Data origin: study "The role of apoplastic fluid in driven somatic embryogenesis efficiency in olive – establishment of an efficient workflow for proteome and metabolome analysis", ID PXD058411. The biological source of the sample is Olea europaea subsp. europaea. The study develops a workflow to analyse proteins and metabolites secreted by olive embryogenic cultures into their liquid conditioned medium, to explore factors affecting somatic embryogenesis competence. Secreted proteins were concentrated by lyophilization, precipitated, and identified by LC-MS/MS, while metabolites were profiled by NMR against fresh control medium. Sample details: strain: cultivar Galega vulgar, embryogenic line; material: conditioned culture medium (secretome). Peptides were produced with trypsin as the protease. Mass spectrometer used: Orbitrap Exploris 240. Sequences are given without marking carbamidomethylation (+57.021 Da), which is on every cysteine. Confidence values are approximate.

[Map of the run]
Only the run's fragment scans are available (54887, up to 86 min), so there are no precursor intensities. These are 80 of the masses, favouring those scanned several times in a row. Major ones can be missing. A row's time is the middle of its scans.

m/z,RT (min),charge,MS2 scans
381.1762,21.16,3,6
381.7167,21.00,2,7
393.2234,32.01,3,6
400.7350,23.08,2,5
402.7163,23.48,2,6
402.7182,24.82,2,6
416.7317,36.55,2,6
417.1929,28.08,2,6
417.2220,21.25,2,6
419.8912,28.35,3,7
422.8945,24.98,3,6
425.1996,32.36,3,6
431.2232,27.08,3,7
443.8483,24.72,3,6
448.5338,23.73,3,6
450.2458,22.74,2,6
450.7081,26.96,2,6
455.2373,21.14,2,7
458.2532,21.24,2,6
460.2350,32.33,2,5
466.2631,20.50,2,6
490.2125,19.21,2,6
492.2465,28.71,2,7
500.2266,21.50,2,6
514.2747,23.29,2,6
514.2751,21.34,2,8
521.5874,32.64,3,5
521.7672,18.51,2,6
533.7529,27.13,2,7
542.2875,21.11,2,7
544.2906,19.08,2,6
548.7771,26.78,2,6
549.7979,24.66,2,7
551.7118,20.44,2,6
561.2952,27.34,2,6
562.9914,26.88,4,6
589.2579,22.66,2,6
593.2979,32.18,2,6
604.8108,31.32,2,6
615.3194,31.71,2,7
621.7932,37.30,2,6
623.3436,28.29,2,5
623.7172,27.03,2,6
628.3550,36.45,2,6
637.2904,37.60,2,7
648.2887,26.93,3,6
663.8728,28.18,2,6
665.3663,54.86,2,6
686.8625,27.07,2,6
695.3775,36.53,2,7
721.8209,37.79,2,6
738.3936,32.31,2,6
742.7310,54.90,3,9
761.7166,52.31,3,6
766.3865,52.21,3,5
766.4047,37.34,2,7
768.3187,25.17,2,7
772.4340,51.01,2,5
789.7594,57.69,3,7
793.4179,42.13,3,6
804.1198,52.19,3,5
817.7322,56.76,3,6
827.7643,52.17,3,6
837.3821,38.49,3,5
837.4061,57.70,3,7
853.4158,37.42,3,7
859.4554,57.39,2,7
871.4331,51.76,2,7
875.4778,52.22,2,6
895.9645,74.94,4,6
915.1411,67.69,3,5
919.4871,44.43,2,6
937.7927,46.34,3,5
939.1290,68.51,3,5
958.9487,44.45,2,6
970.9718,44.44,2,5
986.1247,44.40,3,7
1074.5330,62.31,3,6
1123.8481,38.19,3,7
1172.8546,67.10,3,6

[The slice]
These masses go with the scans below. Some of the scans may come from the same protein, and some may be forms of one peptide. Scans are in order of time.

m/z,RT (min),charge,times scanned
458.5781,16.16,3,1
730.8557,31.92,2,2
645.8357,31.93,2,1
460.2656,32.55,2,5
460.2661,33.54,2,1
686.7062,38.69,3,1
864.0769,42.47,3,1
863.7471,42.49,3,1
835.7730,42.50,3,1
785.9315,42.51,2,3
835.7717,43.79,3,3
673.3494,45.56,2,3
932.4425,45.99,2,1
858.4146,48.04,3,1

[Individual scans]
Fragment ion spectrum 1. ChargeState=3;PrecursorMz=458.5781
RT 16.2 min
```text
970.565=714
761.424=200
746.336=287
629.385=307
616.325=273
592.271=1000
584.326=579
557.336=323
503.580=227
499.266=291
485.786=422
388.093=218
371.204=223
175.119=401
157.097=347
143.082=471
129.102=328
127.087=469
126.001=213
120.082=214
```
Fragment ions: {"175.119": "y1", "557.336": "y5", "970.565": "y9", "485.786": "y9^2", "616.325": "y12^2", "143.082": "b2", "584.326": "y12-CH4SO^2"}
Rank 1: AAGGM[Oxidation]PSTKPTALR, probability 90%
Protein: Polygalacturonase At1g48100 (OLEA9_A080943, A0A8S0RVA2)

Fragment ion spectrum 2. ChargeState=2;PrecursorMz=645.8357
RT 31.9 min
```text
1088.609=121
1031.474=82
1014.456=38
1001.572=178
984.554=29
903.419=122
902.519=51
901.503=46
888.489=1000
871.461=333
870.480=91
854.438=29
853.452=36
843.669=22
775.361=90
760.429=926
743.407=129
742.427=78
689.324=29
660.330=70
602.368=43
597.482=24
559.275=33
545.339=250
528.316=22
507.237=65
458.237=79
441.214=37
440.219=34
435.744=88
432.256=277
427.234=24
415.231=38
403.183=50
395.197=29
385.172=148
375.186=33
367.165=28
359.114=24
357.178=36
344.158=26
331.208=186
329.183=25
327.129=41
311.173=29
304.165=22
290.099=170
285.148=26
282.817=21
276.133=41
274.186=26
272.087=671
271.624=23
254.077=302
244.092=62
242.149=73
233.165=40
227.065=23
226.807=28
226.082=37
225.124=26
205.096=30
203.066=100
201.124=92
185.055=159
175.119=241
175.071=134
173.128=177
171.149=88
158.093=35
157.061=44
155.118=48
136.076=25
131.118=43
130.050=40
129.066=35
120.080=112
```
Fragment ions: {"175.119": "y1", "274.186": "y2", "331.208": "y3", "432.256": "y4", "545.339": "y5", "760.429": "y7", "888.489": "y8", "1001.572": "y9", "1088.609": "y10", "203.066": "b2", "290.099": "b3", "403.183": "b4", "158.093": "y1-NH3", "415.231": "y4-NH3", "528.316": "y5-NH3", "742.427": "y7-H2O", "743.407": "y7-NH3", "870.480": "y8-H2O", "871.461": "y8-NH3", "435.744": "y8-H2O^2", "984.554": "y9-NH3", "185.055": "b2-H2O", "272.087": "b3-H2O", "385.172": "b4-H2O", "175.071": "a2", "375.186": "a4", "173.128": "int(SL-CO)", "201.124": "int(SL)", "242.149": "int(LQ)", "311.173": "int(SLQ-H2O)", "329.183": "int(SLQ)", "344.158": "int(QNT)"}
Rank 1: DSSLQNTLTGVR, probability 99%
Protein: Polygalacturonase At1g48100 (OLEA9_A080943, A0A8S0RVA2)

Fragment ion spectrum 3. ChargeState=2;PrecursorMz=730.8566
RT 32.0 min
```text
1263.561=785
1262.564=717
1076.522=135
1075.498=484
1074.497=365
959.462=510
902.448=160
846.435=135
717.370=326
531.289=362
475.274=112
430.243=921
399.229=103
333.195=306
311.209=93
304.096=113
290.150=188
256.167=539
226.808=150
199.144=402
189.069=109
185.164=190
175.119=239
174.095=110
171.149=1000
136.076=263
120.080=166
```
Fragment ions: {"175.119": "y1", "430.243": "y4", "531.289": "y5", "717.370": "y6", "902.448": "y8", "959.462": "y9", "1074.497": "y10", "1262.564": "y12", "199.144": "b2", "256.167": "b3", "171.149": "a2", "189.069": "int(GM)", "304.096": "int(GMD)", "1075.498": "y10 isotope", "1263.561": "y12 isotope"}
Rank 1: VVGMDGGQWTPASR, probability 99%
Protein: L-ascorbate oxidase homolog (OLEA9_A060678, A0A8S0Q0P7)

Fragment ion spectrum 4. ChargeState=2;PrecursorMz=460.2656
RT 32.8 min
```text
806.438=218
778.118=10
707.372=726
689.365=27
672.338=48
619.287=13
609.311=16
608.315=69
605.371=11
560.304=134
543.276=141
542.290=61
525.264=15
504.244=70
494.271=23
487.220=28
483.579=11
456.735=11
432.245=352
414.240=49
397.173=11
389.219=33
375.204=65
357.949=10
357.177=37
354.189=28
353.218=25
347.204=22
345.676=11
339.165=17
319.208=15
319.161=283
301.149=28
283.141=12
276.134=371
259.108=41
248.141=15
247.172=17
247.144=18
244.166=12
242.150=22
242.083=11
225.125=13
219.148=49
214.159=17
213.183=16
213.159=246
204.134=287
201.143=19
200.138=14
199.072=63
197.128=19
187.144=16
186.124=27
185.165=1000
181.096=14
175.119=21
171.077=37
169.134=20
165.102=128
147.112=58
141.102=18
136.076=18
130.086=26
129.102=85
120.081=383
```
Fragment ions: {"147.112": "y1", "204.134": "y2", "319.161": "y3", "432.245": "y4", "560.304": "y5", "707.372": "y6", "354.189": "y6^2", "806.438": "y7", "213.159": "b2", "129.102": "y1-H2O", "130.086": "y1-NH3", "186.124": "y2-H2O", "301.149": "y3-H2O", "542.290": "y5-H2O", "543.276": "y5-NH3", "689.365": "y6-H2O", "345.676": "y6-NH3^2", "185.165": "a2", "219.148": "int(VF-CO)", "242.150": "int(QL)", "247.144": "int(VF)", "248.141": "int(FQ-CO)", "276.134": "int(FQ)", "357.177": "int(QLD)", "375.204": "int(VFQ)", "389.219": "int(FQL)", "504.244": "int(FQLD)", "120.081": "imm F"}
Rank 1: IVFQLDGK, probability 99%
Protein: Polygalacturonase At1g48100 (OLEA9_A080943, A0A8S0RVA2)

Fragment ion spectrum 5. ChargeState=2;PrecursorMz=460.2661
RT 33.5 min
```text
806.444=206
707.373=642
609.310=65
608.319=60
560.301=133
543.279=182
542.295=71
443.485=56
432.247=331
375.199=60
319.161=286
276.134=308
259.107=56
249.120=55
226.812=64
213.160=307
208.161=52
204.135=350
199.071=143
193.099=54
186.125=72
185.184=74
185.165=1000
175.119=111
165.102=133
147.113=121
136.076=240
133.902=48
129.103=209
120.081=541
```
Same precursor as scan 4. The peaks in common include that scan's b2, y1, y2, y3, y4, y5, y6 and y7.
Fragment ions: {"147.113": "y1", "204.135": "y2", "319.161": "y3", "432.247": "y4", "560.301": "y5", "707.373": "y6", "806.444": "y7", "213.160": "b2", "129.103": "y1-H2O", "186.125": "y2-H2O", "542.295": "y5-H2O", "543.279": "y5-NH3", "185.165": "a2", "276.134": "int(FQ)", "120.081": "imm F"}
Rank 1: IVFQLDGK, probability 99%
Protein: Polygalacturonase At1g48100 (OLEA9_A080943, A0A8S0RVA2)

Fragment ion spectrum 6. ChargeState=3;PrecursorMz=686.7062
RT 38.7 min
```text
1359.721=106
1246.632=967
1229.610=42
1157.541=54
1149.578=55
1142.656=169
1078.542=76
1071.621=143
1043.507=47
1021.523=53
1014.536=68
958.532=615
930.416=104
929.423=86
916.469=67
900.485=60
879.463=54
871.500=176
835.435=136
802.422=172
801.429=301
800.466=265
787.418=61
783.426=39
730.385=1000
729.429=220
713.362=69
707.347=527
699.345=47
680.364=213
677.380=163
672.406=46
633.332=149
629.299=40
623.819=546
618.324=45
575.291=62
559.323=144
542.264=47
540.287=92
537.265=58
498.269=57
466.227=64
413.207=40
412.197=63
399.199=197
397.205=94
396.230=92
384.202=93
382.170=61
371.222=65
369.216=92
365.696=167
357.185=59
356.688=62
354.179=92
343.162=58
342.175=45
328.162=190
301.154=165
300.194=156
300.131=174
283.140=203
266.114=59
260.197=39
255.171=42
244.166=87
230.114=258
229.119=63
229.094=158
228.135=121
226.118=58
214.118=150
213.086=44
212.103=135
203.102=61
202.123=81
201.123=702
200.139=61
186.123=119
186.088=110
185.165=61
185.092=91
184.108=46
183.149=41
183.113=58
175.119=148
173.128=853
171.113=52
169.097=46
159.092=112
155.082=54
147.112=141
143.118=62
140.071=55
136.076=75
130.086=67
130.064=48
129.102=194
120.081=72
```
Fragment ions: {"175.119": "y1", "171.113": "b2", "342.175": "b4", "413.207": "b5", "707.347": "b7", "542.264": "b6-H2O", "143.118": "a2", "680.364": "precursor-H2O^3", "120.081": "imm F", "136.076": "imm Y"}
Rank 1: GLNGAFFTVEQGKTYRLR via the M+1 peak, probability 35%
Protein: L-ascorbate oxidase homolog (OLEA9_A060678, A0A8S0Q0P7), if the peptide is right

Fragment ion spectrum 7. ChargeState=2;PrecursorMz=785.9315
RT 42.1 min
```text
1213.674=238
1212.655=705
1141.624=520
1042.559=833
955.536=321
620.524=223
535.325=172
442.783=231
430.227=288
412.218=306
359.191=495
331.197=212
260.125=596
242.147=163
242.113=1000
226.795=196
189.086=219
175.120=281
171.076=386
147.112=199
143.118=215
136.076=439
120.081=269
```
Fragment ions: {"147.112": "y1", "535.325": "y4", "955.536": "y8", "1042.559": "y9", "1141.624": "y10", "1212.655": "y11", "189.086": "b2", "260.125": "b3", "359.191": "b4", "430.227": "b5", "171.076": "b2-H2O", "242.113": "b3-H2O", "412.218": "b5-H2O", "331.197": "a4", "120.081": "imm F", "136.076": "imm Y"}
Rank 1: TSAVAVSGISYQFIK, probability 99%
Protein: Polygalacturonase At1g48100 (OLEA9_A080943, A0A8S0RVA2)

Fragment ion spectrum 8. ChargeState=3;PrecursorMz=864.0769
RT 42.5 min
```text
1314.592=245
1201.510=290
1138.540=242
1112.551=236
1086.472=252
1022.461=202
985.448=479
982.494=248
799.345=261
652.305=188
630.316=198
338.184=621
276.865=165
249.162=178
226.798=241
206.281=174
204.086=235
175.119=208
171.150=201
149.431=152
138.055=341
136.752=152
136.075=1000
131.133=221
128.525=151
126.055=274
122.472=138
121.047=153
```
Fragment ions: {"175.119": "y1", "338.184": "y2", "652.305": "y5", "799.345": "y6", "985.448": "y8", "1086.472": "y9", "1201.510": "y10", "1314.592": "y11", "630.316": "b7", "1112.551": "b13", "136.075": "imm Y"}
Rank 1: VGSISDAPTGGGIYLDTSVM[Oxidation]QADYR via the M+1 peak, probability 90%
Protein: L-ascorbate oxidase homolog (OLEA9_A060678, A0A8S0Q0P7)

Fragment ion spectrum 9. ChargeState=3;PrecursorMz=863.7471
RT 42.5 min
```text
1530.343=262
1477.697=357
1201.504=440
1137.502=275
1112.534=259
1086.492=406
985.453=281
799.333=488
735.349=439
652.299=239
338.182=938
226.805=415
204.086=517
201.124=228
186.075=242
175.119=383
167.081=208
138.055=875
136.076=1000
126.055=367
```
Fragment ions: {"175.119": "y1", "338.182": "y2", "652.299": "y5", "799.333": "y6", "985.453": "y8", "1086.492": "y9", "1201.504": "y10", "201.124": "int(SI)", "136.076": "imm Y"}
Rank 1: VGSISDAPTGGGIYLDTSVM[Oxidation]QADYR, probability 90%
Protein: L-ascorbate oxidase homolog (OLEA9_A060678, A0A8S0Q0P7)

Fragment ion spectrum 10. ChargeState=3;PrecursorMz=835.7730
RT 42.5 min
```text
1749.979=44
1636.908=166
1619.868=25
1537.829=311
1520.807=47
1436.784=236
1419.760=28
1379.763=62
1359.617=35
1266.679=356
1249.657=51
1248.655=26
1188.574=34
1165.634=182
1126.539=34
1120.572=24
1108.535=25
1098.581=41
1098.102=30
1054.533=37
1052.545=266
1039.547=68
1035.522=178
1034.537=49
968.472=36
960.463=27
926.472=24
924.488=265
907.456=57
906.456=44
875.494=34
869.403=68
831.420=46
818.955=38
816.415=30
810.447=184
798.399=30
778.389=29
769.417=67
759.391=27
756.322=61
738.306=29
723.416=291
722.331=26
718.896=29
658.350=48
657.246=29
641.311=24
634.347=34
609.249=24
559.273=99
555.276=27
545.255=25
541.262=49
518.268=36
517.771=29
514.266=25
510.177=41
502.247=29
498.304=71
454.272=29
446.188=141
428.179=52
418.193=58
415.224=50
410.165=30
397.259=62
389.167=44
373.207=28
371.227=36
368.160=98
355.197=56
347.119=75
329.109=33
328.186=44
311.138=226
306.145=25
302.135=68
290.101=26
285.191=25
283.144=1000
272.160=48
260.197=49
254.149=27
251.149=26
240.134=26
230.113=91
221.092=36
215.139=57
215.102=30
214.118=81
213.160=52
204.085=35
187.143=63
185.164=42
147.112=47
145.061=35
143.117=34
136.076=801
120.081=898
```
Fragment ions: {"147.112": "y1", "260.197": "y2", "397.259": "y3", "498.304": "y4", "723.416": "y6", "810.447": "y7", "924.488": "y8", "1052.545": "y9", "1165.634": "y10", "1266.679": "y11", "1379.763": "y12", "1436.784": "y13", "718.896": "y13^2", "1537.829": "y14", "769.417": "y14^2", "1636.908": "y15", "818.955": "y15^2", "1749.979": "y16", "875.494": "y16^2", "311.138": "b2", "368.160": "b3", "657.246": "b6", "756.322": "b7", "869.403": "b8", "968.472": "b9", "1126.539": "b11", "907.456": "y8-NH3", "1034.537": "y9-H2O", "1035.522": "y9-NH3", "517.771": "y9-H2O^2", "518.268": "y9-NH3^2", "1249.657": "y11-NH3", "1419.760": "y13-NH3", "1520.807": "y14-NH3", "1619.868": "y15-NH3", "738.306": "b7-H2O", "1108.535": "b11-H2O", "283.144": "a2", "145.061": "int(GS)", "185.164": "int(VI-CO)", "187.143": "int(IT-CO)", "213.160": "int(VI)", "215.102": "int(DV)", "215.139": "int(IT)", "221.092": "int(YG)", "230.113": "int(QT)", "251.149": "int(HL)", "254.149": "int(TGI-H2O)", "272.160": "int(TGI)", "302.135": "int(SDV)", "328.186": "int(DVI)", "347.119": "int(GSSD)", "371.227": "int(IVTG)", "373.207": "int(TGIT)", "389.167": "int(SSDV)", "120.081": "imm F", "136.076": "imm Y"}
Rank 1: FYGSSDVIVTGITIQNSPQTHLK, probability 99%
Protein: Polygalacturonase At1g48100 (OLEA9_A080943, A0A8S0RVA2)

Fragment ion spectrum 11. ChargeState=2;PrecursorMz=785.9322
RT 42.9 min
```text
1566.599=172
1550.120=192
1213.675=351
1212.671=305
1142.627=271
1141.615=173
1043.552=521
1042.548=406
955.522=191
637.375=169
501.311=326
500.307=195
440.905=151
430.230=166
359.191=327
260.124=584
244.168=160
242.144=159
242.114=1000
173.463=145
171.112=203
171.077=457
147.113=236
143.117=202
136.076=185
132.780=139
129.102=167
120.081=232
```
The same precursor as scan 7. Shared peaks include scan 7's b3, b4, b5, y1, y8, y9, y10 and y11.
Fragment ions: {"147.113": "y1", "955.522": "y8", "1042.548": "y9", "1141.615": "y10", "1212.671": "y11", "260.124": "b3", "359.191": "b4", "430.230": "b5", "129.102": "y1-H2O", "171.077": "b2-H2O", "242.114": "b3-H2O", "143.117": "int(AV-CO)", "171.112": "int(AV)", "120.081": "imm F", "136.076": "imm Y", "1043.552": "y9 isotope", "1213.675": "y11 isotope"}
Rank 1: TSAVAVSGISYQFIK, probability 90%
Protein: Polygalacturonase At1g48100 (OLEA9_A080943, A0A8S0RVA2)

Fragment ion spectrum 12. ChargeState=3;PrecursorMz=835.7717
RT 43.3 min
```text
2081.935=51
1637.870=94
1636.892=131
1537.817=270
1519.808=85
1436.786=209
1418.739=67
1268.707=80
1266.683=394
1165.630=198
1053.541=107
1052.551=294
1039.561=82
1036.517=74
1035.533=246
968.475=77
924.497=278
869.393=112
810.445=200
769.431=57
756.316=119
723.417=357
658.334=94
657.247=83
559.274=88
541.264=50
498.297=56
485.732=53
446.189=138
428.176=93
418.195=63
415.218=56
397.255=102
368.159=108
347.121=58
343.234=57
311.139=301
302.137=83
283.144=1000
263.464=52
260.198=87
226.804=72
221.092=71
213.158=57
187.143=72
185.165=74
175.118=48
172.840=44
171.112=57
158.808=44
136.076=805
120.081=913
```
Same precursor as scan 10. Shared peaks include scan 10's y8, y9, y10, y11, y13, y14, y14^2 and y15.
Fragment ions: {"260.198": "y2", "397.255": "y3", "498.297": "y4", "723.417": "y6", "810.445": "y7", "924.497": "y8", "1052.551": "y9", "1165.630": "y10", "1266.683": "y11", "1436.786": "y13", "1537.817": "y14", "769.431": "y14^2", "1636.892": "y15", "311.139": "b2", "368.159": "b3", "657.247": "b6", "756.316": "b7", "869.393": "b8", "968.475": "b9", "1035.533": "y9-NH3", "1519.808": "y14-H2O", "283.144": "a2", "171.112": "int(GI)", "185.165": "int(VI-CO)", "213.158": "int(VI)", "221.092": "int(YG)", "347.121": "int(GSSD)", "415.218": "int(SDVI)", "120.081": "imm F", "136.076": "imm Y"}
Rank 1: FYGSSDVIVTGITIQNSPQTHLK, probability 99%
Protein: Polygalacturonase At1g48100 (OLEA9_A080943, A0A8S0RVA2)

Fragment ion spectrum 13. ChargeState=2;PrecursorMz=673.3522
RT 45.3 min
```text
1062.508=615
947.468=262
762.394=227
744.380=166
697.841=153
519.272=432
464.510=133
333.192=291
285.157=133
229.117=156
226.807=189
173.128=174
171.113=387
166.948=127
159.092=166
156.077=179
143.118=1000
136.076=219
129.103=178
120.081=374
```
Fragment ions: {"333.192": "y2", "519.272": "y3", "762.394": "y6", "947.468": "y8", "1062.508": "y9", "171.113": "b2", "129.103": "y1-H2O", "744.380": "y6-H2O", "143.118": "a2", "229.117": "int(ID)", "159.092": "imm W"}
Rank 1: GIIDGQGSVWWK, probability 99%
Protein: Polygalacturonase At1g48100 (OLEA9_A080943, A0A8S0RVA2)

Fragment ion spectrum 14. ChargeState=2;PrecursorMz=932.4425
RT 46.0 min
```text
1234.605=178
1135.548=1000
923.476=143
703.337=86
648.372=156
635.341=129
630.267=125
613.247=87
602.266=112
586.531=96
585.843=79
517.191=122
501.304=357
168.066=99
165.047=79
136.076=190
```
Fragment ions: {"501.304": "y5", "648.372": "y6", "923.476": "y9", "1135.548": "y11", "1234.605": "y12", "517.191": "b5", "630.267": "b6", "613.247": "b6-NH3"}
Rank 1: DSEGQLVPDSGMFPSGIK, probability 90%
Protein: Alpha-galactosidase (OLEA9_A078785, A0A8S0TIE0)

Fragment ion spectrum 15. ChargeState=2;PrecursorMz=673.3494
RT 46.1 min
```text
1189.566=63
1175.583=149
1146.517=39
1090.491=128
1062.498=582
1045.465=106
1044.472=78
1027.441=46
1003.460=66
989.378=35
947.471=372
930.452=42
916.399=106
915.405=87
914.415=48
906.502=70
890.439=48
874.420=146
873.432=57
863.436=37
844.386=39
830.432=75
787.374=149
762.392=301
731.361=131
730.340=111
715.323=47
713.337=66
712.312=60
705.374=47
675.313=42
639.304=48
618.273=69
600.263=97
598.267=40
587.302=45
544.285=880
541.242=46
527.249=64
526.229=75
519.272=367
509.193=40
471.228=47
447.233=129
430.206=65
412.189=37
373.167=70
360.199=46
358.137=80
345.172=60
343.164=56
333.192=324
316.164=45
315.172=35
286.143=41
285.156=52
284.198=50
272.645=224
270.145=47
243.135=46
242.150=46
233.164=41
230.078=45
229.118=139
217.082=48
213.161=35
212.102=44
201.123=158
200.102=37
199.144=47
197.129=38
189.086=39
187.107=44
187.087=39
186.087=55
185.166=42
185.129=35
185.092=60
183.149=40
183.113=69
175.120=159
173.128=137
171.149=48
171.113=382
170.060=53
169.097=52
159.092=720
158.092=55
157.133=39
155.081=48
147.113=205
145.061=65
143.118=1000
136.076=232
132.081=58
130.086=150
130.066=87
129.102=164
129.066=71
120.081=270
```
Same precursor as scan 13. Recurring here: scan 13's b2, y2, y3, y6, y8 and y9.
Fragment ions: {"147.113": "y1", "333.192": "y2", "519.272": "y3", "705.374": "y5", "762.392": "y6", "947.471": "y8", "1062.498": "y9", "1175.583": "y10", "171.113": "b2", "284.198": "b3", "129.102": "y1-H2O", "130.086": "y1-NH3", "316.164": "y2-NH3", "873.432": "y7-NH3", "930.452": "y8-NH3", "1045.465": "y9-NH3", "143.118": "a2", "145.061": "int(GS)", "158.092": "int(GQ-CO)", "169.097": "int(SV-H2O)", "186.087": "int(GQ)", "187.107": "int(SV)", "201.123": "int(ID-CO)", "229.118": "int(ID)", "345.172": "int(WW-CO)", "358.137": "int(DGQG)", "373.167": "int(WW)", "430.206": "int(GSVW)", "159.092": "imm W"}
Rank 1: GIIDGQGSVWWK, probability 99%
Protein: Polygalacturonase At1g48100 (OLEA9_A080943, A0A8S0RVA2)

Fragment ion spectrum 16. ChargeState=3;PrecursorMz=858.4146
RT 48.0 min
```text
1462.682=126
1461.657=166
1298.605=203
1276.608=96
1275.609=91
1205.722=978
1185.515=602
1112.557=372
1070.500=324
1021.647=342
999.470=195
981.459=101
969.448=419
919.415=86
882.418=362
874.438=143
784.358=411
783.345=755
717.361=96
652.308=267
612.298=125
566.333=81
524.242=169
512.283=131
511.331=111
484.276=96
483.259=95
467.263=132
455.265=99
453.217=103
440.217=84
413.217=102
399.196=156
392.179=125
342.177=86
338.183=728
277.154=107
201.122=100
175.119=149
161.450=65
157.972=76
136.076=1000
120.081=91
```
Against scan 9, this peptide measures about 16.00 Da lighter. Shared peaks include scan 9's y1, y2 and y5. Moved by the same mass: scan 9's y6 to 783.345, y8 to 969.448, y9 to 1070.500, y10 to 1185.515.
Fragment ions: {"175.119": "y1", "338.183": "y2", "453.217": "y3", "524.242": "y4", "652.308": "y5", "783.345": "y6", "392.179": "y6^2", "882.418": "y7", "969.448": "y8", "1070.500": "y9", "1185.515": "y10", "1298.605": "y11", "1461.657": "y12", "999.470": "b12", "1112.557": "b13", "1275.609": "b14", "612.298": "b7-H2O", "981.459": "b12-H2O", "201.122": "int(SI)", "277.154": "int(IY)", "483.259": "int(PTGGGI)", "136.076": "imm Y", "1276.608": "b14 isotope"}
Rank 1: VGSISDAPTGGGIYLDTSVMQADYR, probability 99%
Protein: L-ascorbate oxidase homolog (OLEA9_A060678, A0A8S0Q0P7)

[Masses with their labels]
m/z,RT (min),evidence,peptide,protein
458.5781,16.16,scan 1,AAGGM[Oxidation]PSTKPTALR,Polygalacturonase At1g48100 (A0A8S0RVA2)
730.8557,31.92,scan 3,VVGMDGGQWTPASR,L-ascorbate oxidase homolog (A0A8S0Q0P7)
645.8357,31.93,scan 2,DSSLQNTLTGVR,Polygalacturonase At1g48100 (A0A8S0RVA2)
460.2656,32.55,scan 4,IVFQLDGK,Polygalacturonase At1g48100 (A0A8S0RVA2)
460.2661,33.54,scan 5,IVFQLDGK,Polygalacturonase At1g48100 (A0A8S0RVA2)
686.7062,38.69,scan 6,GLNGAFFTVEQGKTYRLR via the M+1 peak (only a guess),"L-ascorbate oxidase homolog (A0A8S0Q0P7), if the peptide is right"
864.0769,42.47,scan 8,VGSISDAPTGGGIYLDTSVM[Oxidation]QADYR via the M+1 peak,L-ascorbate oxidase homolog (A0A8S0Q0P7)
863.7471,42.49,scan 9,VGSISDAPTGGGIYLDTSVM[Oxidation]QADYR,L-ascorbate oxidase homolog (A0A8S0Q0P7)
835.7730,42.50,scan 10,FYGSSDVIVTGITIQNSPQTHLK,Polygalacturonase At1g48100 (A0A8S0RVA2)
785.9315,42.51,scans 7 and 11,TSAVAVSGISYQFIK,Polygalacturonase At1g48100 (A0A8S0RVA2)
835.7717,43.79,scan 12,FYGSSDVIVTGITIQNSPQTHLK,Polygalacturonase At1g48100 (A0A8S0RVA2)
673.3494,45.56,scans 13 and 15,GIIDGQGSVWWK,Polygalacturonase At1g48100 (A0A8S0RVA2)
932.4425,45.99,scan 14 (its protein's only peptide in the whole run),DSEGQLVPDSGMFPSGIK,Alpha-galactosidase (A0A8S0TIE0) (rests on one peptide)
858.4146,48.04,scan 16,VGSISDAPTGGGIYLDTSVMQADYR,L-ascorbate oxidase homolog (A0A8S0Q0P7)

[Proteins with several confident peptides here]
- Scans 1, 2, 4, 5, 7, 10, 11, 12, 13 and 15: 6 peptides of Polygalacturonase At1g48100 (OLEA9_A080943, A0A8S0RVA2). These scans cover residues 116-123, 155-166, 189-225, 316-327 and 371-385 of its 462 residues.
- Scans 3, 8, 9 and 16: 2 peptides of L-ascorbate oxidase homolog (OLEA9_A060678, A0A8S0Q0P7). These scans cover residues 388-412 and 438-451 of its 536 residues. Scan 6 may belong here too.